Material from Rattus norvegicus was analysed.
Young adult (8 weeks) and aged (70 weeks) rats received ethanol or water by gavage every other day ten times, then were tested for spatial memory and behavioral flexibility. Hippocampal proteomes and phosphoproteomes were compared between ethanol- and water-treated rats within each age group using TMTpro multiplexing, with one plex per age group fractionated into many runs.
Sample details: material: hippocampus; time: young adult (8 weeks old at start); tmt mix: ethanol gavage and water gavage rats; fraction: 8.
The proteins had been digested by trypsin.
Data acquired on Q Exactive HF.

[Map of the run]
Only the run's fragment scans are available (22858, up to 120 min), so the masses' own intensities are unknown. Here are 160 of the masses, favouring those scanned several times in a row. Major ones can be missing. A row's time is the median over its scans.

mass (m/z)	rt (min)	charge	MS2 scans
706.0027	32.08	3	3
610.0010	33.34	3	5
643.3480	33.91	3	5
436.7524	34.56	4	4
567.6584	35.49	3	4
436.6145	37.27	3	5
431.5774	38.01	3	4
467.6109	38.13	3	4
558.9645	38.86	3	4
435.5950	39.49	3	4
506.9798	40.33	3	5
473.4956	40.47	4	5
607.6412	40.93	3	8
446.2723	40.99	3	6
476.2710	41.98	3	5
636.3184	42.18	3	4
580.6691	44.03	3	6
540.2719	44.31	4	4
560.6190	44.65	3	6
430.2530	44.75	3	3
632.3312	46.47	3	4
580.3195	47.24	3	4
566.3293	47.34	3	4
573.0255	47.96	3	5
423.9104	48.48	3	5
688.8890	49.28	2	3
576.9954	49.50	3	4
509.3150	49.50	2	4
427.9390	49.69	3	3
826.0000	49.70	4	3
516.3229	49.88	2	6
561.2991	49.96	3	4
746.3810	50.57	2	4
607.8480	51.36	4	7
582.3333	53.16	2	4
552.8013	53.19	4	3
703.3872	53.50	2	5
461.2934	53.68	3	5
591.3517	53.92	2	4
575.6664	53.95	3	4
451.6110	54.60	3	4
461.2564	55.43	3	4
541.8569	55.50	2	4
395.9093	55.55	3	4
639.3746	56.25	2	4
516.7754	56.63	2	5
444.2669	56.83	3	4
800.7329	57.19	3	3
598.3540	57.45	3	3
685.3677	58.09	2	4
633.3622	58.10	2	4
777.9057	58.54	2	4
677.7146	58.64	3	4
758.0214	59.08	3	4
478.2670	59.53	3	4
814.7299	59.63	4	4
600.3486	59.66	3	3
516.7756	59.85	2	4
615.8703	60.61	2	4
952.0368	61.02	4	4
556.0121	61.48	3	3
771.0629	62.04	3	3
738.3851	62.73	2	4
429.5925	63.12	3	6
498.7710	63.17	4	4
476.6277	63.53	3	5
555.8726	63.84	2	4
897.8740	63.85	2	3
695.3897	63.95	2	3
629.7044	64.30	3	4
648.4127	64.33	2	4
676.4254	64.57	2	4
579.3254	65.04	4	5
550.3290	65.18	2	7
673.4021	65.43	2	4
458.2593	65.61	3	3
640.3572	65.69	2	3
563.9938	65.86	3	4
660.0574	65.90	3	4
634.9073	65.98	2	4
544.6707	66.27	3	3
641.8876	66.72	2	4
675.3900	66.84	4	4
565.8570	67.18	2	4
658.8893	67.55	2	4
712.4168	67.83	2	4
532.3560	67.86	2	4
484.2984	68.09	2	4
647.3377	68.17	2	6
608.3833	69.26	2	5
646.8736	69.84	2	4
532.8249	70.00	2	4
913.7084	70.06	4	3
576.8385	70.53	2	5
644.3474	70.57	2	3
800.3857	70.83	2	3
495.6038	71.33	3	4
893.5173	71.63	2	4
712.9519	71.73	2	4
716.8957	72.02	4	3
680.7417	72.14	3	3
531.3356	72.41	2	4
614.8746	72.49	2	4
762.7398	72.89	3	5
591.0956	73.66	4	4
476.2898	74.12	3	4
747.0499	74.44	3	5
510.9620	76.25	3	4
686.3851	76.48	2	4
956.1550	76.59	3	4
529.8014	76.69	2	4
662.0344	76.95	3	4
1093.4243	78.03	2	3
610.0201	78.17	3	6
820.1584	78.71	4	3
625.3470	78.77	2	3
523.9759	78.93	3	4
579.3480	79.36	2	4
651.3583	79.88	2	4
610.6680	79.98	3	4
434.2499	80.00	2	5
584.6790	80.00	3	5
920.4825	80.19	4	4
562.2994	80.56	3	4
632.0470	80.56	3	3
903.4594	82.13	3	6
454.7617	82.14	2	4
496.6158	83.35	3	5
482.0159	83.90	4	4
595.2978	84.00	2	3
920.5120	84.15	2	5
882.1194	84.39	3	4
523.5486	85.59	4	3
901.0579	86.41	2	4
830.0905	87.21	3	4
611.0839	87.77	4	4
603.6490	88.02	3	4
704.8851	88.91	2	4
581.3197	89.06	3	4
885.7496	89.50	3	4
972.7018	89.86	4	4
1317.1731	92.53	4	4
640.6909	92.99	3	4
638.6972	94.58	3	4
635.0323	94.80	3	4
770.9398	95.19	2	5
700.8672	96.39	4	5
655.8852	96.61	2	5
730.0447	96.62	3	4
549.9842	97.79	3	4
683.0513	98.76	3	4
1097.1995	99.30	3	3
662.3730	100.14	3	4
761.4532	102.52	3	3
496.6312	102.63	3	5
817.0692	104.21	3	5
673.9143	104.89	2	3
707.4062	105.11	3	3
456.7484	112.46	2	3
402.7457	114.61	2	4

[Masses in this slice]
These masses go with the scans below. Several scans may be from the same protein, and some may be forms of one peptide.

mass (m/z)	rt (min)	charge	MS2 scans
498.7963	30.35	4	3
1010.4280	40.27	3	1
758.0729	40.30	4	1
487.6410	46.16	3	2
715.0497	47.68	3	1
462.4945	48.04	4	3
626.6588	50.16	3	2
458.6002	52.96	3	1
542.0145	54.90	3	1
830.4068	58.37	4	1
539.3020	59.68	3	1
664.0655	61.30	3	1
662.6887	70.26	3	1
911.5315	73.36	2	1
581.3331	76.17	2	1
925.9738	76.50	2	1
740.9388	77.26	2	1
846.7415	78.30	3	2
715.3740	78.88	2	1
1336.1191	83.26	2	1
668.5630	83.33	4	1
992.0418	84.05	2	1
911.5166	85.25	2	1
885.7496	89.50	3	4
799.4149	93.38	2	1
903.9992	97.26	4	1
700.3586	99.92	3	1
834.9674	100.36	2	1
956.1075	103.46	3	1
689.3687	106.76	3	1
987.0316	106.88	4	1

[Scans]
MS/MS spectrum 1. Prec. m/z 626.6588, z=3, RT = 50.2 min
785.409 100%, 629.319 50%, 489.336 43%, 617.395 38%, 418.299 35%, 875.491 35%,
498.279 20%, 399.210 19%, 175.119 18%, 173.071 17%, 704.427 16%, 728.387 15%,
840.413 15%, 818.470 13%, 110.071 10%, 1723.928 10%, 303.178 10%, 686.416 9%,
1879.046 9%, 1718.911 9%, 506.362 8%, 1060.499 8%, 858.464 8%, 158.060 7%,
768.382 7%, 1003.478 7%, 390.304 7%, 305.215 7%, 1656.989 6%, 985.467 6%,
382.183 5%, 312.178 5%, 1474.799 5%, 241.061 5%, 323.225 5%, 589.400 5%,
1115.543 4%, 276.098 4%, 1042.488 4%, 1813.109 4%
Assigned peaks: y7 = 785.409, y5 = 629.319, b2 = 489.336, b3 = 617.395, b1 = 418.299, b6 = 875.491, y4 = 498.279, y3 = 399.210, y1 = 175.119, b4 = 704.427, y6 = 728.387, b5 = 818.470, imm H = 110.071, b4-H2O = 686.416, y9 = 1060.499, b6-NH3 = 858.464, y7-NH3 = 768.382, y8 = 1003.478, a1 = 390.304, tag ion = 305.215, y8-H2O = 985.467, y3-NH3 = 382.183, y2 = 312.178, a3 = 589.400, GW[+31.9898] internal = 276.098, y9-H2O = 1042.488
Matches:
  [+304.2071]-LAQSNGW[+31.9898]GVMVSHR, highly likely
Source protein: Alpha-enolase (Eno1, P04764) (or a close relative)

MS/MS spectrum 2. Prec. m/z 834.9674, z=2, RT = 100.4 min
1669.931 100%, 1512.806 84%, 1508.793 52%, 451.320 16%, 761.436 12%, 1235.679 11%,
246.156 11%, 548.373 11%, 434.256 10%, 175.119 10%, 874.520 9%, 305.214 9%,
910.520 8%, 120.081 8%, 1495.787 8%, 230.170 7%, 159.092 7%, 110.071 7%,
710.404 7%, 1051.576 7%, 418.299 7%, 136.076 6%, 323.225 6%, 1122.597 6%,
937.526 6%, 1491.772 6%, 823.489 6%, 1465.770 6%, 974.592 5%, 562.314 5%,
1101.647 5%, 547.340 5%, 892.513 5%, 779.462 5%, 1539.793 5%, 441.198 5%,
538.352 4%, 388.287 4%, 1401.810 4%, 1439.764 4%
Assigned peaks: y10 = 1235.679, y2 = 246.156, b1 = 434.256, y1 = 175.119, tag ion = 305.214, b5 = 910.520, imm W = 159.092, b3 = 710.404, imm Y = 136.076, y9 = 1122.597, b4 = 823.489, b2 = 547.340, b5-H2O = 892.513
Matches:
  [+304.2071]-ELYLSWVVEAR, almost certain
Source protein: NADPH--cytochrome P450 reductase (Por, P00388)

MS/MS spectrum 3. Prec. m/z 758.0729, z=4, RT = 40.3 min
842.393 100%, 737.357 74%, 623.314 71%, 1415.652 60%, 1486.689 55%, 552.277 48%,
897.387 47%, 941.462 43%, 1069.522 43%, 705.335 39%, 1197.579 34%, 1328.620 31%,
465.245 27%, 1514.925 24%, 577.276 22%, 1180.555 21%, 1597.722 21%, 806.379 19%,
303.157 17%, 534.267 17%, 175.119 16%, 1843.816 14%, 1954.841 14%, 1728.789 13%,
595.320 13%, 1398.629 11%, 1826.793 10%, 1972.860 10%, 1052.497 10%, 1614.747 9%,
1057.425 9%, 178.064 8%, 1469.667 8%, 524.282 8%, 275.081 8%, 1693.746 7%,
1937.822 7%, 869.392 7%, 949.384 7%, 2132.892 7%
Assigned peaks: y6 = 842.393, b4 = 737.357, b3 = 623.314, y11 = 1415.652, y12 = 1486.689, b2 = 552.277, b5 = 897.387, y7 = 941.462, y8 = 1069.522, y5 = 705.335, y9 = 1197.579, y10 = 1328.620, b1 = 465.245, y4 = 577.276, y9-NH3 = 1180.555, y13-NH3 = 1597.722, b2-H2O = 534.267, y1 = 175.119, y15 = 1843.816, y16-H2O = 1954.841, y14 = 1728.789, a3 = 595.320, y11-NH3 = 1398.629, y15-NH3 = 1826.793, y16 = 1972.860, y8-NH3 = 1052.497, y13 = 1614.747, b6 = 1057.425, y12-NH3 = 1469.667, a2 = 524.282, NC[+57.0215] internal = 275.081, a5 = 869.392, y17 = 2132.892
Matches:
  [+304.2071]-C[+57.0215]SANC[+57.0215]C[+57.0215]EDNQASMQQVHQC[+57.0215]IER, almost certain
Source protein: Protein FAM136A (Fam136a, B0BN94)

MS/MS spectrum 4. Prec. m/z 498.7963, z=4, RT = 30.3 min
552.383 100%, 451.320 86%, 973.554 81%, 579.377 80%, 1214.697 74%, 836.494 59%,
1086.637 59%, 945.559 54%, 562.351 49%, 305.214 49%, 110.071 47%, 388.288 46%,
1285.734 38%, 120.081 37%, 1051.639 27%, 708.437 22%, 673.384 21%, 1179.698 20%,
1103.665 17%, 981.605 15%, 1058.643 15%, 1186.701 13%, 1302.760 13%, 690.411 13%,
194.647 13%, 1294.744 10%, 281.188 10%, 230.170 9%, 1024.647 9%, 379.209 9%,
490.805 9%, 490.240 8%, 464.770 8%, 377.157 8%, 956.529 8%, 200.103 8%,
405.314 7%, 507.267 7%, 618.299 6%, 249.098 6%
Assigned peaks: a2 = 552.383, y1 = 451.320, b5 = 973.554, y2 = 579.377, b7 = 1214.697, b4 = 836.494, b6 = 1086.637, a5 = 945.559, y2-NH3 = 562.351, tag ion = 305.214, imm H = 110.071, b8 = 1285.734, imm F = 120.081, b3 = 708.437, a6 = 1058.643, a7 = 1186.701, y3-NH3 = 690.411, QHI internal = 379.209, b5-NH3 = 956.529, QA internal = 200.103, a1 = 405.314, QQHI internal = 507.267
Matches:
  K[+304.2071]FQQHIQAQQK[+304.2071], highly likely
  [+304.2071]-KFQQHIQAQQK[+304.2071], less likely
Source protein: Serine/threonine-protein kinase TAO1 (Taok1, O88664)

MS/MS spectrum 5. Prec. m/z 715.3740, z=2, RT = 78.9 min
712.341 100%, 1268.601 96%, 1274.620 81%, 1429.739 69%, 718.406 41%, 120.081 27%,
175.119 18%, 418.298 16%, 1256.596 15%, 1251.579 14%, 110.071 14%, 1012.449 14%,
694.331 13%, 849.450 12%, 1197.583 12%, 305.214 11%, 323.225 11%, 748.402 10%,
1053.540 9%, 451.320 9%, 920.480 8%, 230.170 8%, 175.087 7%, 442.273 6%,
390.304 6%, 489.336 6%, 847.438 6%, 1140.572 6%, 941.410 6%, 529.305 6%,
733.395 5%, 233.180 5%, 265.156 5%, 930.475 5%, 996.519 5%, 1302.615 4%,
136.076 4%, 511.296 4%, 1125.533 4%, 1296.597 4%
Assigned peaks: y5 = 712.341, precursor = 1429.739, b5 = 718.406, imm F = 120.081, y1 = 175.119, b1 = 418.298, y9 = 1012.449, y5-H2O = 694.331, tag ion = 305.214, b6 = 920.480, a1 = 390.304, b2 = 489.336, y8 = 941.410
Matches:
  [+304.2071]-LAGGDW[+15.9949]FTSR, highly likely
Source protein: Protein phosphatase 2 scaffold subunit A alpha (Ppp2r1a, A0ABK0M661)

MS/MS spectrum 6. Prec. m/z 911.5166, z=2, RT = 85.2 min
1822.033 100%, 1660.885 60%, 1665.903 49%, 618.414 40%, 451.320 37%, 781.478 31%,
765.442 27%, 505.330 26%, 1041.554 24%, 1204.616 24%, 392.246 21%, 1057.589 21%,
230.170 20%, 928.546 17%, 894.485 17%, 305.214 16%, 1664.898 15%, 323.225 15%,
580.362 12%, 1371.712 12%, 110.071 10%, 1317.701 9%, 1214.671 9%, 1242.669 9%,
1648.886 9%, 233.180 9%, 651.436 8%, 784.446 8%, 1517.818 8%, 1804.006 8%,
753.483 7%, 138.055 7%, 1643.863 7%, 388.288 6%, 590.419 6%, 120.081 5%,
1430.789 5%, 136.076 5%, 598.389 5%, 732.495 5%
Assigned peaks: precursor = 1822.033, b3 = 618.414, y1 = 451.320, b4 = 781.478, y4 = 765.442, b2 = 505.330, y6 = 1041.554, y7 = 1204.616, b1 = 392.246, b6 = 1057.589, b5 = 928.546, y5 = 894.485, tag ion = 305.214, y2 = 580.362, b9 = 1371.712, y8 = 1317.701, a8 = 1214.671, b8 = 1242.669, a4 = 753.483, a3 = 590.419, imm F = 120.081, y9 = 1430.789, imm Y = 136.076
Matches:
  [+304.2071]-SLLYFEGQEK[+304.2071], almost certain
Source protein: Collagen type IV alpha 2 chain (Col4a2, F1M6Q3)

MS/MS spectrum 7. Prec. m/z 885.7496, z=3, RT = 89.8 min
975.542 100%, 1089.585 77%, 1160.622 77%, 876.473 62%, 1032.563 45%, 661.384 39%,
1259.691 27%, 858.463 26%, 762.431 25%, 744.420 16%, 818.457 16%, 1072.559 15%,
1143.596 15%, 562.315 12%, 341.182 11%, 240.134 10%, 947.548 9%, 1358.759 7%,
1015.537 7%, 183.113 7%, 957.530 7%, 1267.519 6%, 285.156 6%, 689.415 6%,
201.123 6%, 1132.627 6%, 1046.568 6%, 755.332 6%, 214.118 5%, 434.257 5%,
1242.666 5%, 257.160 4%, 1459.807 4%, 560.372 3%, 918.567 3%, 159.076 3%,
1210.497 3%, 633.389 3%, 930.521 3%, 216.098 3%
Assigned peaks: b5 = 818.457, y11 = 1267.519, b4 = 689.415, b7 = 1046.568, y6 = 755.332, b3 = 560.372, y10 = 1210.497
Matches:
  [+304.2071]-ALAEEVEVQDGPNEDGNMFMR, highly likely
Source protein: Cytochrome c-1 (Cyc1, D3ZFQ8)

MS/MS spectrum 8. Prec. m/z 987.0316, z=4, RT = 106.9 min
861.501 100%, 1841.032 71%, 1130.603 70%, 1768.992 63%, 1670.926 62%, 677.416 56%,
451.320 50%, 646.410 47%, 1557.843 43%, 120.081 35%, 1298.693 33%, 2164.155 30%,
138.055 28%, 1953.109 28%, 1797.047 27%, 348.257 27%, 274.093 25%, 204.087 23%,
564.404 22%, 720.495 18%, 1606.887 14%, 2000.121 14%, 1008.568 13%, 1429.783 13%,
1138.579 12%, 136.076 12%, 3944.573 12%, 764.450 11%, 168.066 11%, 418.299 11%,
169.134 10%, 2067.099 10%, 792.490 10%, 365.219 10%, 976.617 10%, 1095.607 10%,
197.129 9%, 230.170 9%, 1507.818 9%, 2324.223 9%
Assigned peaks: y5 = 861.501, b8 = 1130.603, y3 = 677.416, y1 = 451.320, b3 = 646.410, imm F = 120.081, b10 = 1298.693, y17 = 2164.155, y6 = 1008.568, y4 = 764.450, b1 = 418.299, PV-CO internal = 169.134, y16 = 2067.099, PAPV internal = 365.219, y7 = 1095.607, PV internal = 197.129
Matches:
  [+304.2071]-ILDPNSGEPAPVLSSPPPTDLSTFLSFPSPEK[+304.2071], highly likely
Source protein: Ran GTPase-activating protein 1 (Rangap1, A0A0G2K5R3)

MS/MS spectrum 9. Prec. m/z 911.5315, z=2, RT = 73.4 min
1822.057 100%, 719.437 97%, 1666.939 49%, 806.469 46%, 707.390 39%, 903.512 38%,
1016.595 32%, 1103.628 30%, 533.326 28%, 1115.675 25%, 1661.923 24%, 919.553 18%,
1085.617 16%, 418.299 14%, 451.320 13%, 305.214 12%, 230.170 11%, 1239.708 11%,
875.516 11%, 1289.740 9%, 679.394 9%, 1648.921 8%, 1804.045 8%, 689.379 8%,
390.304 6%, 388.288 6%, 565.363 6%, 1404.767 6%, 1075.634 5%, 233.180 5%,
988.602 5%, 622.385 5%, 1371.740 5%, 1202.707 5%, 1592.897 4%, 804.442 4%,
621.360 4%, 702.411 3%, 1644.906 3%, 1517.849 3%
Assigned peaks: precursor = 1822.057, y4 = 719.437, y5 = 806.469, b4 = 707.390, b6 = 903.512, b7 = 1016.595, b8 = 1103.628, b2 = 533.326, y8 = 1115.675, y6 = 919.553, b8-H2O = 1085.617, b1 = 418.299, y1 = 451.320, tag ion = 305.214, a6 = 875.516, y10 = 1289.740, a4 = 679.394, b4-H2O = 689.379, a1 = 390.304, y2 = 565.363, y11 = 1404.767, a8 = 1075.634, a7 = 988.602, y3 = 622.385, b11 = 1371.740, y9 = 1202.707, b5 = 804.442, y4-NH3 = 702.411
Matches:
  [+304.2071]-LDSSPVLSPGNK[+304.2071], almost certain
Source protein: Misshapen-like kinase 1 (Mink1, F1LP90)

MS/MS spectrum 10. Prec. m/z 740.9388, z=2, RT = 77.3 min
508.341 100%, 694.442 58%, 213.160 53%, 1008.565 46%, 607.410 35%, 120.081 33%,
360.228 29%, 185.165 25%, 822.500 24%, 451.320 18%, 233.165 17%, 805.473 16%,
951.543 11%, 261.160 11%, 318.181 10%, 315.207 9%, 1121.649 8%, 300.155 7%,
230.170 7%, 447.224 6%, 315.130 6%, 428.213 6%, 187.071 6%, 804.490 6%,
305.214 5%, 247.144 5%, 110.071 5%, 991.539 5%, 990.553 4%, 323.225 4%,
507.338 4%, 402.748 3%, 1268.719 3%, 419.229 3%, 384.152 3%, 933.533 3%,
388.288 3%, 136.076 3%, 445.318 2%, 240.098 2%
Assigned peaks: y2 = 508.341, y4 = 694.442, b2 = 213.160, y7 = 1008.565, y3 = 607.410, imm F = 120.081, b3 = 360.228, a2 = 185.165, y5 = 822.500, y1 = 451.320, FL-CO internal = 233.165, y5-NH3 = 805.473, y6 = 951.543, FL internal = 261.160, FLG internal = 318.181, y8 = 1121.649, LGE internal = 300.155, FLGE internal = 447.224, GEQ internal = 315.130, LGEQ internal = 428.213, GE internal = 187.071, y5-H2O = 804.490, tag ion = 305.214, VF internal = 247.144, y7-NH3 = 991.539, y7-H2O = 990.553, y5-H2O++ = 402.748, y9 = 1268.719, y6-H2O = 933.533
Matches:
  LVFLGEQSVGK[+304.2071], almost certain
Source protein: Ras-related protein Rab-6A (Rab6a, Q9WVB1)

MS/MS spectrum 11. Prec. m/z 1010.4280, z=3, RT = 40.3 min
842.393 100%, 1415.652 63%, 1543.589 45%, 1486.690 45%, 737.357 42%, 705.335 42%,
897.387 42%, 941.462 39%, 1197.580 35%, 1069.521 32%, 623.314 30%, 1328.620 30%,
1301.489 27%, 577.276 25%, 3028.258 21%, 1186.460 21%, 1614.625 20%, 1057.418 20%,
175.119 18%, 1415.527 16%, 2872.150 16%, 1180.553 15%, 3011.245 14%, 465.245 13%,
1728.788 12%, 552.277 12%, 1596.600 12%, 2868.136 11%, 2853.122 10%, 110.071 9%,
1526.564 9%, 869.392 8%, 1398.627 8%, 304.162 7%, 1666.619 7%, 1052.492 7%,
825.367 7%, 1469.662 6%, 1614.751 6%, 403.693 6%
The same neutral mass as scan 3, at another charge and at about the same time. The peaks in common include that scan's y7, y8, y9, y10, y11, y12, y13 and y14.
Assigned peaks: y6 = 842.393, y11 = 1415.652, b10 = 1543.589, y12 = 1486.690, b4 = 737.357, y5 = 705.335, b5 = 897.387, y7 = 941.462, y9 = 1197.580, y8 = 1069.521, b3 = 623.314, y10 = 1328.620, b8 = 1301.489, y4 = 577.276, b7 = 1186.460, b11 = 1614.625, b6 = 1057.418, y1 = 175.119, b9 = 1415.527, y9-NH3 = 1180.553, b1 = 465.245, y14 = 1728.788, b2 = 552.277, imm H = 110.071, b10-NH3 = 1526.564, a5 = 869.392, y11-NH3 = 1398.627, y2 = 304.162, y8-NH3 = 1052.492, y6-NH3 = 825.367, y12-NH3 = 1469.662, y13 = 1614.751
Matches:
  [+304.2071]-C[+57.0215]SANC[+57.0215]C[+57.0215]EDNQASMQQVHQC[+57.0215]IER, almost certain
Source protein: Protein FAM136A (Fam136a, B0BN94)

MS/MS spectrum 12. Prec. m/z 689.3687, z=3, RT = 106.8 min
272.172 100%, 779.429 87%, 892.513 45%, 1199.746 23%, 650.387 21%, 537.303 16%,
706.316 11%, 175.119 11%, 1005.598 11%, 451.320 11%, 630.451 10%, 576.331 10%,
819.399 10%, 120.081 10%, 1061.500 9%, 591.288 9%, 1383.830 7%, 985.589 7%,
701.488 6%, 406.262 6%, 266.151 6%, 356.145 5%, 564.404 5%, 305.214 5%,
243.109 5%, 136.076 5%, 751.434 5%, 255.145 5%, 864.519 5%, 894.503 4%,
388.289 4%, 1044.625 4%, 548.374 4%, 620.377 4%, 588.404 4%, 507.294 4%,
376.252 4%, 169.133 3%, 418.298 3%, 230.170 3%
Assigned peaks: y2 = 272.172, b4 = 779.429, b5 = 892.513, b3 = 650.387, b2 = 537.303, y6 = 706.316, y1 = 175.119, b6 = 1005.598, y7 = 819.399, imm F = 120.081, y9 = 1061.500, y5 = 591.288, b1 = 406.262, tag ion = 305.214, NQ internal = 243.109, a4 = 751.434, y2-NH3 = 255.145, a5 = 864.519
Matches:
  [+304.2071]-TMLELINQLDGFDPR, almost certain
Source protein: 26S proteasome regulatory subunit 7 (Psmc2, Q63347)

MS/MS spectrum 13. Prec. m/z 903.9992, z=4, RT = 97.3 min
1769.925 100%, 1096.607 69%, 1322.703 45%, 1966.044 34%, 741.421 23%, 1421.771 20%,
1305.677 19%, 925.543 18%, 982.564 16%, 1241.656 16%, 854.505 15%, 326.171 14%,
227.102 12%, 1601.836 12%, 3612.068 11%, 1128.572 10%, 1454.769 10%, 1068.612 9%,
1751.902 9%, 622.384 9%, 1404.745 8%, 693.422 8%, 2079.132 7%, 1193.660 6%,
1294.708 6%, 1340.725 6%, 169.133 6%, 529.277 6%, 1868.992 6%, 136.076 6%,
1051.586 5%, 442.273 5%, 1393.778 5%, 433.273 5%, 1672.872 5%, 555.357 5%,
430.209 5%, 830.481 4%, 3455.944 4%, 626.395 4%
Assigned peaks: y15 = 1769.925, b8 = 1096.607, b10 = 1322.703, y17 = 1966.044, b4 = 741.421, b11 = 1421.771, b10-NH3 = 1305.677, b6 = 925.543, b7 = 982.564, y10 = 1241.656, b5 = 854.505, PEV internal = 326.171, PE internal = 227.102, y13 = 1601.836, y9 = 1128.572, y12 = 1454.769, a8 = 1068.612, y15-H2O = 1751.902, y3 = 622.384, b11-NH3 = 1404.745, y4 = 693.422, y18 = 2079.132, b9 = 1193.660, a10 = 1294.708, y11 = 1340.725, PAFNV internal = 529.277, y16 = 1868.992, b1 = 442.273, a11 = 1393.778, y14 = 1672.872, b2 = 555.357, PAFN internal = 430.209, y5 = 830.481, b3 = 626.395
Matches:
  [+304.2071]-HIADLAGNPEVILPVPAFNVIN[-17.0265]GGSHAGNK[+304.2071], more likely than not
Source protein: Alpha-enolase (Eno1, P04764), if the peptide is right

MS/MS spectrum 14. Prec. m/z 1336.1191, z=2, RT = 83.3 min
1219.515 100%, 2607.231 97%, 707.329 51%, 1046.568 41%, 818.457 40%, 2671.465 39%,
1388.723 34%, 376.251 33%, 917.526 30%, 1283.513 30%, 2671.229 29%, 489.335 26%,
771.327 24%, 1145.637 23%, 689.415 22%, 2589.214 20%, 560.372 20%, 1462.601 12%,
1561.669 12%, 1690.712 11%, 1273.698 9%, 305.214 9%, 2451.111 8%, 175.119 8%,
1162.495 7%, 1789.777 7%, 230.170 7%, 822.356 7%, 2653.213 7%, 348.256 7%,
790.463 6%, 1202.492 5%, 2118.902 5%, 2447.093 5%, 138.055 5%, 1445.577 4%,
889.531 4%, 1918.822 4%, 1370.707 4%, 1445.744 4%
Assigned peaks: y11-CH4SO = 1219.515, y6-CH4SO = 707.329, b7 = 1046.568, b5 = 818.457, b10 = 1388.723, b1 = 376.251, b6 = 917.526, y11 = 1283.513, precursor = 2671.229, b2 = 489.335, y6 = 771.327, b8 = 1145.637, b4 = 689.415, b3 = 560.372, y13-CH4SO = 1462.601, y14-CH4SO = 1561.669, y15-CH4SO = 1690.712, b9 = 1273.698, tag ion = 305.214, y1 = 175.119, y10-CH4SO = 1162.495, y16-CH4SO = 1789.777, y7-CH4SO = 822.356, a1 = 348.256, a5 = 790.463, y19-CH4SO = 2118.902, a6 = 889.531, y17-CH4SO = 1918.822, b10-H2O = 1370.707, b11 = 1445.744
Matches:
  [+304.2071]-ALAEEVEVQDGPNEDGNMFM[+15.9949]R, about even
  [+304.2071]-ALAEEVEVQDGPNEDGNM[+15.9949]FMR, about even
Source protein: Cytochrome c-1 (Cyc1, D3ZFQ8)

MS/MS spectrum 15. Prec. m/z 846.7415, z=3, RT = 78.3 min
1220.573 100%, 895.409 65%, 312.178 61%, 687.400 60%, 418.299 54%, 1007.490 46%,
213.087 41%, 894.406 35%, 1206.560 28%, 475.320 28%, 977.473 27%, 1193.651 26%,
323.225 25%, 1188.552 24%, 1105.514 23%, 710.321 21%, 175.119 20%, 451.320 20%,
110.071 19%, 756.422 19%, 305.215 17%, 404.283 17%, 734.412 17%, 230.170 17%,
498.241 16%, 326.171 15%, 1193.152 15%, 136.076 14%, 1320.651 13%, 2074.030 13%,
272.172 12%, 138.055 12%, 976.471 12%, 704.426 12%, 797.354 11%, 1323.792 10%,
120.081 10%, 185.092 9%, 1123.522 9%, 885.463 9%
Assigned peaks: y2 = 312.178, b4 = 687.400, b1 = 418.299, y9 = 1007.490, PD internal = 213.087, y8 = 894.406, b8 = 1206.560, b2 = 475.320, b8-H2O = 1188.552, b7 = 1105.514, y6 = 710.321, y1 = 175.119, imm H = 110.071, tag ion = 305.215, y4 = 498.241, LPD internal = 326.171, b6 = 976.471, y7 = 797.354, PS internal = 185.092
Matches:
  [+304.2071]-IGPDC[+57.0215]EETLPDLPSPDADHR, almost certain
Source protein: Centromere/kinetochore protein zw10 homolog (Zw10, Q4V8C2)

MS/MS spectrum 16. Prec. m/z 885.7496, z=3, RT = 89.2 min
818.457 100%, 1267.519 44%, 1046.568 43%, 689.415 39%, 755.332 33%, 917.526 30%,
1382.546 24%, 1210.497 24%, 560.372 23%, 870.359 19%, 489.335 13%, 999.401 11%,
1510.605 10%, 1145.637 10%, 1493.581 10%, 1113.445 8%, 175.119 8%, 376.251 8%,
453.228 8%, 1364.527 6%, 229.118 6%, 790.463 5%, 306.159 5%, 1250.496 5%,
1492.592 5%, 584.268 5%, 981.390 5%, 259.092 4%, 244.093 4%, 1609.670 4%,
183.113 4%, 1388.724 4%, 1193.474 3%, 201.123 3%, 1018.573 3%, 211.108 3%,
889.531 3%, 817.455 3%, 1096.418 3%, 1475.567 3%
The same precursor as scan 7. Shared peaks include that scan's b3, b4, b5, b7, y6, y10 and y11.
Assigned peaks: b5 = 818.457, y11 = 1267.519, b7 = 1046.568, b4 = 689.415, y6 = 755.332, b6 = 917.526, y12 = 1382.546, y10 = 1210.497, b3 = 560.372, y7 = 870.359, b2 = 489.335, y8 = 999.401, y13 = 1510.605, b8 = 1145.637, y13-NH3 = 1493.581, y9 = 1113.445, y1 = 175.119, b1 = 376.251, y3 = 453.228, y12-H2O = 1364.527, EV internal = 229.118, a5 = 790.463, y2 = 306.159, y11-NH3 = 1250.496, y13-H2O = 1492.592, y4 = 584.268, y8-H2O = 981.390, EE internal = 259.092, QD internal = 244.093, y14 = 1609.670, b10 = 1388.724, y10-NH3 = 1193.474, EV-CO internal = 201.123, a7 = 1018.573, EV-H2O internal = 211.108, a6 = 889.531, y9-NH3 = 1096.418
Matches:
  [+304.2071]-ALAEEVEVQDGPNEDGNMFMR, almost certain
Source protein: Cytochrome c-1 (Cyc1, D3ZFQ8)

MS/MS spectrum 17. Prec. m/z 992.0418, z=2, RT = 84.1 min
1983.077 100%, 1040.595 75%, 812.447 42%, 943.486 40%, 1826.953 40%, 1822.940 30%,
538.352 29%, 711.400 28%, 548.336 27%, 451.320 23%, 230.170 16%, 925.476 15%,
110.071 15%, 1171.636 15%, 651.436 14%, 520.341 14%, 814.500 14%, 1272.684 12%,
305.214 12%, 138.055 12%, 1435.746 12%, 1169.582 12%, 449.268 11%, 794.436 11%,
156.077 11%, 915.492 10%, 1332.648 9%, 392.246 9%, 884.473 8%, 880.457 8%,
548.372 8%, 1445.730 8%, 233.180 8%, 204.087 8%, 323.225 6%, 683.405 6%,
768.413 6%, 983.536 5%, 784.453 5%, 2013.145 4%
Assigned peaks: precursor = 1983.077, y6 = 1040.595, b5 = 812.447, b6 = 943.486, y2 = 538.352, b4 = 711.400, b3 = 548.336, y1 = 451.320, b6-H2O = 925.476, y7 = 1171.636, y3 = 651.436, a3 = 520.341, y4 = 814.500, y8 = 1272.684, tag ion = 305.214, y9 = 1435.746, b8 = 1169.582, b2 = 449.268, b5-H2O = 794.436, a6 = 915.492, b9 = 1332.648, b1 = 392.246, b10 = 1445.730, a4 = 683.405, precursor-NH3++ = 983.536, a5 = 784.453
Matches:
  [+304.2071]-SGVYTMPEYLSK[+304.2071], almost certain
Source protein: Sodium/myo-inositol cotransporter (Slc5a3, A0A8I6GM79)

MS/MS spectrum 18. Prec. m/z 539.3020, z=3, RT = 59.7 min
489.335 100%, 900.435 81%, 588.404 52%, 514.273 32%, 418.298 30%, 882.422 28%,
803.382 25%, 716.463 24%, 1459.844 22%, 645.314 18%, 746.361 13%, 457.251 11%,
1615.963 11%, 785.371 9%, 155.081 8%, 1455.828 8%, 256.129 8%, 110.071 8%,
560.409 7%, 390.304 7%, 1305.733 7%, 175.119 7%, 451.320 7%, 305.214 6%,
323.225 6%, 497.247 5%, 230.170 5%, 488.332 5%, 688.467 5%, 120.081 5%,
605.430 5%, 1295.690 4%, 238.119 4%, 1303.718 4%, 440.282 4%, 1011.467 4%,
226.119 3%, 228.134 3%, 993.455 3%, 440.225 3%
Assigned peaks: b2 = 489.335, y9 = 900.435, b3 = 588.404, y5 = 514.273, b1 = 418.298, y9-H2O = 882.422, y8 = 803.382, b4 = 716.463, y6 = 645.314, y7 = 746.361, y4 = 457.251, y8-H2O = 785.371, PG internal = 155.081, PGT internal = 256.129, a3 = 560.409, a1 = 390.304, y1 = 175.119, tag ion = 305.214, y5-NH3 = 497.247, a4 = 688.467, PGT-H2O internal = 238.119, y10-NH3 = 1011.467, QP internal = 226.119, VQ internal = 228.134, y4-NH3 = 440.225
Matches:
  [+304.2071]-IAVQPGTMGPQGR, almost certain
Source protein: Collagen type IV alpha 2 chain (Col4a2, F1M6Q3)

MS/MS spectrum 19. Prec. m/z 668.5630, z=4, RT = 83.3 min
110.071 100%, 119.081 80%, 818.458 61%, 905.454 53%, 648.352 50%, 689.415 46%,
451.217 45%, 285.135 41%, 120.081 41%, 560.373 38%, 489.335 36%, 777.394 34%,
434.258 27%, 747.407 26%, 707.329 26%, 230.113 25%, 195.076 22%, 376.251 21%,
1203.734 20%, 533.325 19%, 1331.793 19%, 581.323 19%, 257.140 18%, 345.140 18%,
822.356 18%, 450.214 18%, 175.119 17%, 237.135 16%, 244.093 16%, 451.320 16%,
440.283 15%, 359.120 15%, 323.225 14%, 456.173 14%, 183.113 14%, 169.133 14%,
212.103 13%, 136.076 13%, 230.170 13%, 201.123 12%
Assigned peaks: b5 = 818.458, b4 = 689.415, imm F = 120.081, b3 = 560.373, b2 = 489.335, y6-CH4SO = 707.329, b1 = 376.251, y7-CH4SO = 822.356, y1 = 175.119, NED internal = 359.120, PNED internal = 456.173
Matches:
  [+304.2071]-ALAEEVEVQDGPNEDGNMFM[+15.9949]R, about even
  [+304.2071]-ALAEEVEVQDGPNEDGNM[+15.9949]FMR, about even
Source protein: Cytochrome c-1 (Cyc1, D3ZFQ8)

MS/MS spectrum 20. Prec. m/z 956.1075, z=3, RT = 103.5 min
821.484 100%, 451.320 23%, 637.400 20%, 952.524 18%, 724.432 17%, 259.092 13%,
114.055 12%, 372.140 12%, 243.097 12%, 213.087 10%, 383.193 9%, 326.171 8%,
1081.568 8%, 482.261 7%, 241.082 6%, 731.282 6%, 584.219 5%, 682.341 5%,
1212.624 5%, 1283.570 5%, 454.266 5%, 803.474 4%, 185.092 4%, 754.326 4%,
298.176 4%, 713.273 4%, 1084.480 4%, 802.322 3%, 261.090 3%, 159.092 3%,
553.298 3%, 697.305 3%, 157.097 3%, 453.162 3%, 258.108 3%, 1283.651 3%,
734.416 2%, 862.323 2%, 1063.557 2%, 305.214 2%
Assigned peaks: y4 = 821.484, y1 = 451.320, y2 = 637.400, y5 = 952.524, y3 = 724.432, EE internal = 259.092, b1 = 114.055, b3 = 372.140, b2 = 243.097, PD internal = 213.087, PDLG internal = 383.193, PDL internal = 326.171, y6 = 1081.568, PDLGV internal = 482.261, EE-H2O internal = 241.082, b5 = 584.219, y4-H2O = 803.474, PS internal = 185.092, b7 = 754.326, ME internal = 261.090, imm W = 159.092, PDLGVA internal = 553.298, b6 = 697.305, GV internal = 157.097, EQ internal = 258.108, y8 = 1283.651, y6-H2O = 1063.557, tag ion = 305.214
Matches:
  [+42.0106]-AEEPDLGVAEGSEEQAMEMPSWK[+304.2071], almost certain
Source protein: Heme-binding protein 2 (Hebp2, A6JPA3)

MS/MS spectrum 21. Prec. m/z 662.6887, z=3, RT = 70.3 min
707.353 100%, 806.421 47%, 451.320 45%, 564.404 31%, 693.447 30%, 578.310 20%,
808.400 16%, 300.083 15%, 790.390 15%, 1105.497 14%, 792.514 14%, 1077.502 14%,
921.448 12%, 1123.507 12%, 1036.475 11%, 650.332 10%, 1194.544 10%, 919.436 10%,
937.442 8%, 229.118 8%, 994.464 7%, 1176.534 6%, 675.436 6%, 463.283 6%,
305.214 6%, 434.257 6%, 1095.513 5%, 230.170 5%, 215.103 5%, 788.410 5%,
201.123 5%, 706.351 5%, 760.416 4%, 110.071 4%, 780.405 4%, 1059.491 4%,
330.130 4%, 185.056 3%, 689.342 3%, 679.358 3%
Assigned peaks: b4 = 707.353, b5 = 806.421, y1 = 451.320, y2 = 564.404, y3 = 693.447, b3 = 578.310, b8-H2O = 1105.497, y4 = 792.514, b6 = 921.448, b8 = 1123.507, b7 = 1036.475, b9 = 1194.544, EV internal = 229.118, b9-H2O = 1176.534, y3-H2O = 675.436, b2 = 463.283, tag ion = 305.214, a8 = 1095.513, VD internal = 215.103, b5-H2O = 788.410, EV-CO internal = 201.123, VDD internal = 330.130, b4-H2O = 689.342, a4 = 679.358
Matches:
  [+304.2071]-SADEVDDSAVELK[+304.2071], almost certain
Source protein: Collagen alpha-3(VI) chain (Col6a3, A0A8I6AHL9)

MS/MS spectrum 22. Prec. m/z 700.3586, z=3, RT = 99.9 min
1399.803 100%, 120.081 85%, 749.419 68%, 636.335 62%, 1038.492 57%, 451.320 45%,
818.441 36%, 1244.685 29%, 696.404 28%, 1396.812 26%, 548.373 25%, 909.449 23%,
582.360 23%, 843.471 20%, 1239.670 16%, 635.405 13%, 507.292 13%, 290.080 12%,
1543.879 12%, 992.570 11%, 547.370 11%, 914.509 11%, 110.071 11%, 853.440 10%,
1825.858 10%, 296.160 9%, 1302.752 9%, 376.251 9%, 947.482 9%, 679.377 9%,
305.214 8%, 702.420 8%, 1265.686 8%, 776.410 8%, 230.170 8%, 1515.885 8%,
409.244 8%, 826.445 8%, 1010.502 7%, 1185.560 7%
Assigned peaks: imm F = 120.081, b4 = 749.419, b3 = 636.335, b6 = 1038.492, y1 = 451.320, y3 = 696.404, b5 = 909.449, y2 = 582.360, y4 = 843.471, b2 = 507.292, C[+57.0215]E internal = 290.080, y5 = 914.509, b1 = 376.251, y3-NH3 = 679.377, tag ion = 305.214, y4-NH3 = 826.445, a6 = 1010.502, b7 = 1185.560
Matches:
  [+304.2071]-AMELC[+57.0215]EFAFNMK[+304.2071], almost certain
Source protein: Mothers against decapentaplegic homolog 3 (Smad3, P84025)

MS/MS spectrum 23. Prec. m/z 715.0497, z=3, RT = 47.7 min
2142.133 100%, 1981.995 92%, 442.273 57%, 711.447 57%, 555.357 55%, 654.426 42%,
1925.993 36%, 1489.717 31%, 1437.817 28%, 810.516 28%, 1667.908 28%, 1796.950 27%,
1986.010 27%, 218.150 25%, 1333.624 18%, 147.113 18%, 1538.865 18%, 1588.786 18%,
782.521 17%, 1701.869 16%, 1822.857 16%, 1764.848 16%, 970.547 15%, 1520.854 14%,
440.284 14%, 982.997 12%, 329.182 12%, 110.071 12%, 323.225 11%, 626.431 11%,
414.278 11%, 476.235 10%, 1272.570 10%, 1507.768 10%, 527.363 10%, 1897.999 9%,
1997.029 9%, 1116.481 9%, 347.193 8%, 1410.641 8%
Assigned peaks: b1 = 442.273, b4 = 711.447, b2 = 555.357, b3 = 654.426, y10 = 1489.717, b5 = 810.516, y8 = 1333.624, y11 = 1588.786, a5 = 782.521, y12 = 1701.869, b6 = 970.547, imm H = 110.071, a3 = 626.431, a1 = 414.278, a2 = 527.363
Matches:
  [+304.2071]-HLVGVC[+57.0215]YTEEEAK[+304.2071], almost certain
Source protein: Cytochrome c-1 (Cyc1, D3ZFQ8)

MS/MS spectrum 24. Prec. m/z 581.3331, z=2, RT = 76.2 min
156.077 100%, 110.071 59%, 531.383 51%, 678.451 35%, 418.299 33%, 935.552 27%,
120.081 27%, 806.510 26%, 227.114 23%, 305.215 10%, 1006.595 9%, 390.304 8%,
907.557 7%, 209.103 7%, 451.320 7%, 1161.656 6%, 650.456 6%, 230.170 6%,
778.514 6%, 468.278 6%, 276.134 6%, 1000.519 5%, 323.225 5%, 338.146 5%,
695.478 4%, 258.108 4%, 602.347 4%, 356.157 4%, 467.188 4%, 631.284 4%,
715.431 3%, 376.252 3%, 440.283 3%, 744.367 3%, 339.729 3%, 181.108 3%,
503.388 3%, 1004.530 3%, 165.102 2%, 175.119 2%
Assigned peaks: y1 = 156.077, imm H = 110.071, b2 = 531.383, b3 = 678.451, b1 = 418.299, b5 = 935.552, imm F = 120.081, b4 = 806.510, y2 = 227.114, tag ion = 305.215, b6 = 1006.595, a1 = 390.304, a5 = 907.557, y2-H2O = 209.103, precursor = 1161.656, a3 = 650.456, a4 = 778.514, FQ internal = 276.134, y3-H2O = 338.146, QE internal = 258.108, y3 = 356.157, y4-NH3 = 467.188, y5 = 631.284, y6 = 744.367, a2 = 503.388
Matches:
  [+304.2071]-LLFQEAH, almost certain
Source protein: Serine/threonine-protein kinase TAO1 (Taok1, O88664)

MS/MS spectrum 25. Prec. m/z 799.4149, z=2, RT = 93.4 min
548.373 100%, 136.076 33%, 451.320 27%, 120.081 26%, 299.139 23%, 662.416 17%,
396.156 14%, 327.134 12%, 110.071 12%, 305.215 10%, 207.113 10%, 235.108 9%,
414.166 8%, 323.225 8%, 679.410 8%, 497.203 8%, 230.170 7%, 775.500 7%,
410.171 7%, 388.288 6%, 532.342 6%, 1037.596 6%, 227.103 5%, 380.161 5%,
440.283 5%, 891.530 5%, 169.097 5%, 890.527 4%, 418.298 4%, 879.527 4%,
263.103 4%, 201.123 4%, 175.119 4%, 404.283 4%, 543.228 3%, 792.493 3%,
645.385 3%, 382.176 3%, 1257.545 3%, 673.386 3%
Assigned peaks: y2 = 548.373, imm Y = 136.076, y1 = 451.320, imm F = 120.081, a2 = 299.139, y3 = 662.416, b3-H2O = 396.156, b2 = 327.134, tag ion = 305.215, SF-CO internal = 207.113, SF internal = 235.108, b3 = 414.166, SFFD internal = 497.203, y4 = 775.500, FFD internal = 410.171, y6 = 1037.596, y5 iso1 = 891.530, y5 = 890.527, FD internal = 263.103, b4-H2O = 543.228, y3-NH3 = 645.385, SFF internal = 382.176
Matches:
  YYSFFDLNPK[+304.2071], almost certain
Source protein: FERM domain containing kindlin 2 (Fermt2, A0A8I6G699)

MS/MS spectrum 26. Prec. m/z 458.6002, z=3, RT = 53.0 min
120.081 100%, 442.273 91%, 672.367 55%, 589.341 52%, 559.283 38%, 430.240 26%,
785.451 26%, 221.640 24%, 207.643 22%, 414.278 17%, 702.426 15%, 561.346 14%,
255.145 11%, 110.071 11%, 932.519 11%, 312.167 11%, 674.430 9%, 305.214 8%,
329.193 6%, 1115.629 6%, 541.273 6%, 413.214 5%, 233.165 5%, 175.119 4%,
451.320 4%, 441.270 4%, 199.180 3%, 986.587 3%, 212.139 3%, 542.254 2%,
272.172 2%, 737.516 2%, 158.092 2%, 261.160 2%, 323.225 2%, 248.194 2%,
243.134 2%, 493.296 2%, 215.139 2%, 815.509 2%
Assigned peaks: imm F = 120.081, b1 = 442.273, y6 = 672.367, b2 = 589.341, y5 = 559.283, y4 = 430.240, y7 = 785.451, b1++ = 221.640, a1 = 414.278, b3 = 702.426, a2 = 561.346, y2-NH3 = 255.145, imm H = 110.071, y8 = 932.519, y3-NH3 = 312.167, a3 = 674.430, tag ion = 305.214, y3 = 329.193, y5-H2O = 541.273, y4-NH3 = 413.214, FL-CO internal = 233.165, y1 = 175.119, y5-NH3 = 542.254, y2 = 272.172, y1-NH3 = 158.092, FL internal = 261.160, IE internal = 243.134, IE-CO internal = 215.139, b4 = 815.509
Matches:
  [+304.2071]-HFLIETGPR, almost certain
Source protein: Tensin 1 (Tns1, A0A8I6A656)

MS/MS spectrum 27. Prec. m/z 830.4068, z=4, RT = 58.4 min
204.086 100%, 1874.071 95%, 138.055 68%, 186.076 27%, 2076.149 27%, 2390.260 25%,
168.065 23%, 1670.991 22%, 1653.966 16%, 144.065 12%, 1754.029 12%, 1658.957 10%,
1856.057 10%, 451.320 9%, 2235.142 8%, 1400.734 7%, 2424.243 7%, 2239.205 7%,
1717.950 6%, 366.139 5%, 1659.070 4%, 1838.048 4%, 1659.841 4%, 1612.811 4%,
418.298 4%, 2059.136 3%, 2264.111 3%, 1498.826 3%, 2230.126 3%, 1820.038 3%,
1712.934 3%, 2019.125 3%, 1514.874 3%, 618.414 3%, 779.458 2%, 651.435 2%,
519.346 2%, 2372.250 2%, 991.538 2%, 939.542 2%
Assigned peaks: oxonium HexNAc = 204.086, Y1 = 1874.071, oxonium HexNAc fragment = 138.055, oxonium HexNAc-H2O = 186.076, oxonium HexNAc-2H2O = 168.065, Y0 = 1670.991, oxonium HexNAc fragment = 144.065, y1 = 451.320, Y3 = 2239.205, oxonium HexHexNAc = 366.139, b1 = 418.298, b3 = 618.414, y3 = 651.435, b2 = 519.346, y6 = 939.542
Matches:
  [+304.2071]-LTVNSSNSIK[+304.2071] carrying about 1648 Da of N-glycan of unsettled composition, highly likely
Source protein: Neural cell adhesion molecule L1-like protein (Chl1, A0A8I5Y8T8)

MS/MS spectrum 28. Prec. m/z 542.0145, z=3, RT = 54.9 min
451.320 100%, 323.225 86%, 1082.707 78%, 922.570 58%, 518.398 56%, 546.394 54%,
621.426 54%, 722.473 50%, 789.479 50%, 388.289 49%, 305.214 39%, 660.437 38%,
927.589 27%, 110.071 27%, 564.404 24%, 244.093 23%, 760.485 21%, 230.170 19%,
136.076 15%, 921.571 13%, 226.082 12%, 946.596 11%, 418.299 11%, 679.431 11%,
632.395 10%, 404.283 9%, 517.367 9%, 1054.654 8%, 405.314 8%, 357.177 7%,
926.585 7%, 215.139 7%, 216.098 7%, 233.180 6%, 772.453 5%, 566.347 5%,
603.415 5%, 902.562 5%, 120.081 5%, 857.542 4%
Assigned peaks: y1 = 451.320, a2 = 518.398, b2 = 546.394, y3 = 621.426, y4 = 722.473, b4 = 789.479, tag ion = 305.214, b3 = 660.437, y2 = 564.404, NE internal = 244.093, NE-H2O internal = 226.082, y6-H2O = 946.596, a1 = 405.314, INE internal = 357.177, LT internal = 215.139, NE-CO internal = 216.098, b4-NH3 = 772.453, y3-H2O = 603.415, b5 = 902.562
Matches:
  K[+304.2071]INELTGIK[+304.2071], highly likely
Source protein: 26S proteasome regulatory subunit 7 (Psmc2, Q63347)

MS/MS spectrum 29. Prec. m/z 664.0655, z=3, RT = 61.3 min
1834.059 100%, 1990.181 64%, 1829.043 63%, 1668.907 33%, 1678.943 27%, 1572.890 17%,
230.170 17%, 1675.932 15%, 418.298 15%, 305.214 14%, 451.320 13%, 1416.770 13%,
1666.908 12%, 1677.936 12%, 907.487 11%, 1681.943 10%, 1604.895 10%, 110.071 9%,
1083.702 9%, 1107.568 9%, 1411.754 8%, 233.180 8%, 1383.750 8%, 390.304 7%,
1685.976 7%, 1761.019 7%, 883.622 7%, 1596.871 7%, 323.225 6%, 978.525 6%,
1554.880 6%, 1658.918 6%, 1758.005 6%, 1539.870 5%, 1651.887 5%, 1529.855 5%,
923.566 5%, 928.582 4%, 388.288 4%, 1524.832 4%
Assigned peaks: precursor = 1990.181, y8 = 1572.890, b1 = 418.298, tag ion = 305.214, y1 = 451.320, b5 = 907.487, y4 = 1083.702, b7 = 1107.568, a1 = 390.304, y2 = 883.622, b6 = 978.525, y8-H2O = 1554.880, b8 = 1539.870
Matches:
  [+304.2071]-ISC[+57.0215]LEAEK[+304.2071]K[+304.2071], almost certain
Source protein: Exocyst complex component 1 (Exoc1, A0A8I5ZLJ5)

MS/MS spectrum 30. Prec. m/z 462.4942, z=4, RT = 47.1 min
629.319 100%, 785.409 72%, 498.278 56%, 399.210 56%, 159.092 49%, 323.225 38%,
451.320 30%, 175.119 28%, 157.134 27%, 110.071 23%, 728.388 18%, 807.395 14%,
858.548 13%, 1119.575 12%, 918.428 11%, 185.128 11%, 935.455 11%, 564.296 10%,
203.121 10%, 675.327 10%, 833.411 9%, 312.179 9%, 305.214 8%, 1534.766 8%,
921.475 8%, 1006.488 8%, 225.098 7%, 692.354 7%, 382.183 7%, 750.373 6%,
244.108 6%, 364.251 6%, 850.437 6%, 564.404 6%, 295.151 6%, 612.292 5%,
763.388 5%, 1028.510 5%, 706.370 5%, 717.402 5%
Relative to scan 1, the neutral mass is about 31.01 Da lighter. Recurring here: that scan's y1, y2, y3, y4, y5, y6 and y7.
Assigned peaks: y5 = 629.319, y7 = 785.409, y4 = 498.278, y3 = 399.210, imm W = 159.092, y1 = 175.119, imm H = 110.071, y6 = 728.388, b8 = 1119.575, y2 = 312.179, tag ion = 305.214, SH internal = 225.098, y3-NH3 = 382.183, GW internal = 244.108, y2-NH3 = 295.151, y5-NH3 = 612.292, y9 = 1028.510
Matches:
  [+304.2071]-LAQSN[+0.9840]GWGVMVSHR, almost certain
Source protein: Alpha-enolase (Eno1, P04764) (or a close relative)

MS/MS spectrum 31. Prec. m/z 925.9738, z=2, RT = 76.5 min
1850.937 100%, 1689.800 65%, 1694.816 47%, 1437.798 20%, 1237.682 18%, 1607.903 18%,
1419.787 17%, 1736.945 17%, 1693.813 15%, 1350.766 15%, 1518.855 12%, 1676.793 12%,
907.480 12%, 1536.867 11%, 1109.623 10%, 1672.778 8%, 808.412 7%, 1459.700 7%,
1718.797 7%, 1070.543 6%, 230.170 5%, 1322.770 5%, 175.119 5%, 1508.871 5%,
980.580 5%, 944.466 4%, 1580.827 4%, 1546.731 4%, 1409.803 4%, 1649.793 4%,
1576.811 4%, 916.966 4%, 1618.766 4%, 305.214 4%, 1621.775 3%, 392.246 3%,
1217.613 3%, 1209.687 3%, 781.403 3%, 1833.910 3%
Assigned peaks: precursor = 1850.937, b7 = 907.480, b6 = 808.412, y13 = 1459.700, b8 = 1070.543, y1 = 175.119, y7 = 944.466, precursor-H2O++ = 916.966, tag ion = 305.214, b1 = 392.246, b9 = 1217.613, y6 = 781.403
Matches:
  [+304.2071]-SGGSSQVYFMTLNR, highly likely
Source protein: Misshapen-like kinase 1 (Mink1, F1LP90)

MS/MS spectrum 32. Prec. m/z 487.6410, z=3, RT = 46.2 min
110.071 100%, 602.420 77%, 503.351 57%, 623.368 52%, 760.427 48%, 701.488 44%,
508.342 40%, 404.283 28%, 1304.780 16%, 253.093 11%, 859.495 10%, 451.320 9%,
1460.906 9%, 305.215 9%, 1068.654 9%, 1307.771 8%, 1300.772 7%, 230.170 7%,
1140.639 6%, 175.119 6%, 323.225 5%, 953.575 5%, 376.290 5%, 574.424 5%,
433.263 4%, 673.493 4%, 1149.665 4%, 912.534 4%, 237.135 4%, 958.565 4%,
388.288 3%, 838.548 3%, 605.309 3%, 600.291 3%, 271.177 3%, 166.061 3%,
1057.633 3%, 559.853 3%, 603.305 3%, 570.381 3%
Assigned peaks: imm H = 110.071, b3 = 602.420, b2 = 503.351, y3 = 623.368, y4 = 760.427, b4 = 701.488, y2 = 508.342, b1 = 404.283, HD internal = 253.093, y5 = 859.495, y1 = 451.320, precursor = 1460.906, tag ion = 305.215, b6 = 953.575, a1 = 376.290, a3 = 574.424, a4 = 673.493, VH internal = 237.135, y6 = 958.565, b5 = 838.548, y7 = 1057.633
Matches:
  [+304.2071]-VVVVHDGK[+304.2071], almost certain
Source protein: E3 ubiquitin-protein ligase NHLRC1 (Nhlrc1, Q6IMG5)

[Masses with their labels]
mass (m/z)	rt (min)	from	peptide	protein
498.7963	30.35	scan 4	K[+304.2071]FQQHIQAQQK[+304.2071] (site uncertain)	Taok1
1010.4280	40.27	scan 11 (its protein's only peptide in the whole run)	[+304.2071]-C[+57.0215]SANC[+57.0215]C[+57.0215]EDNQASMQQVHQC[+57.0215]IER	Fam136a (rests on one peptide)
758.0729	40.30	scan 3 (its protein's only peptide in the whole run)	[+304.2071]-C[+57.0215]SANC[+57.0215]C[+57.0215]EDNQASMQQVHQC[+57.0215]IER	Fam136a (rests on one peptide)
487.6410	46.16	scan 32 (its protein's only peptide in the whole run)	[+304.2071]-VVVVHDGK[+304.2071]	Nhlrc1 (rests on one peptide)
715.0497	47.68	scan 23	[+304.2071]-HLVGVC[+57.0215]YTEEEAK[+304.2071]	Cyc1
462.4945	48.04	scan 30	[+304.2071]-LAQSN[+0.9840]GWGVMVSHR	Eno1 (or a close relative)
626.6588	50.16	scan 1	[+304.2071]-LAQSNGW[+31.9898]GVMVSHR	Eno1 (or a close relative)
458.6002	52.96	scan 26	[+304.2071]-HFLIETGPR	Tns1
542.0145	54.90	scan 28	K[+304.2071]INELTGIK[+304.2071]	Psmc2
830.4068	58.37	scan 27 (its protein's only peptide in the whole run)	[+304.2071]-LTVNSSNSIK[+304.2071], glycosylated (about 1648 Da of glycan, composition uncertain)	Chl1 (rests on one peptide)
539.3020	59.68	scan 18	[+304.2071]-IAVQPGTMGPQGR	Col4a2
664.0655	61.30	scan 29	[+304.2071]-ISC[+57.0215]LEAEK[+304.2071]K[+304.2071]	Exoc1
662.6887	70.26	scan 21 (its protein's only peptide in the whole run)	[+304.2071]-SADEVDDSAVELK[+304.2071]	Col6a3 (rests on one peptide)
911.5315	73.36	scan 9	[+304.2071]-LDSSPVLSPGNK[+304.2071]	Mink1
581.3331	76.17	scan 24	[+304.2071]-LLFQEAH	Taok1
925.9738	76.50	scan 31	[+304.2071]-SGGSSQVYFMTLNR	Mink1
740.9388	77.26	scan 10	LVFLGEQSVGK[+304.2071]	Rab6a
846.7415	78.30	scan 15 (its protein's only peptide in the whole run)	[+304.2071]-IGPDC[+57.0215]EETLPDLPSPDADHR	Zw10 (rests on one peptide)
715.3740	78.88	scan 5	[+304.2071]-LAGGDW[+15.9949]FTSR	Ppp2r1a
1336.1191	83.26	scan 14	[+304.2071]-ALAEEVEVQDGPNEDGNMFM[+15.9949]R (site uncertain)	Cyc1
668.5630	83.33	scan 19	[+304.2071]-ALAEEVEVQDGPNEDGNMFM[+15.9949]R (site uncertain)	Cyc1
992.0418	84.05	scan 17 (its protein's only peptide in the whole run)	[+304.2071]-SGVYTMPEYLSK[+304.2071]	Slc5a3 (rests on one peptide)
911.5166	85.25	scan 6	[+304.2071]-SLLYFEGQEK[+304.2071]	Col4a2
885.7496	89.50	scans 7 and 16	[+304.2071]-ALAEEVEVQDGPNEDGNMFMR	Cyc1
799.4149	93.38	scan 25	YYSFFDLNPK[+304.2071]	Fermt2
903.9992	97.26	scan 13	[+304.2071]-HIADLAGNPEVILPVPAFNVIN[-17.0265]GGSHAGNK[+304.2071] (uncertain)	Eno1, if the peptide is right
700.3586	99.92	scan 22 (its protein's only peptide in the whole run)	[+304.2071]-AMELC[+57.0215]EFAFNMK[+304.2071]	Smad3 (rests on one peptide)
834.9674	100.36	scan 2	[+304.2071]-ELYLSWVVEAR	Por
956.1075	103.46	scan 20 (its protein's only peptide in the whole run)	[+42.0106]-AEEPDLGVAEGSEEQAMEMPSWK[+304.2071]	Hebp2 (rests on one peptide)
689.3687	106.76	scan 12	[+304.2071]-TMLELINQLDGFDPR	Psmc2
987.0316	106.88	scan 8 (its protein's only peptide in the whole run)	[+304.2071]-ILDPNSGEPAPVLSSPPPTDLSTFLSFPSPEK[+304.2071]	Rangap1 (rests on one peptide)

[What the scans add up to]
- Scans 4 and 24: 2 peptides of Serine/threonine-protein kinase TAO1 (Taok1, O88664). These scans cover residues 315-321 and 535-545 of its 1001 residues.
- Scans 6 and 18: 2 peptides of Collagen type IV alpha 2 chain (Col4a2, F1M6Q3). These scans cover residues 1392-1404 and 1511-1520 of its 1707 residues.
- Scans 7, 14, 16, 19 and 23: 2 peptides of Cytochrome c-1 (Cyc1, D3ZFQ8). These scans cover residues 135-168 of its 326 residues.
- Scans 9 and 31: 2 peptides of Misshapen-like kinase 1 (Mink1, F1LP90). These scans cover residues 779-790 and 1317-1330 of its 1336 residues.
- Scans 12 and 28: 2 peptides of 26S proteasome regulatory subunit 7 (Psmc2, Q63347). These scans cover residues 58-66 and 298-312 of its 433 residues.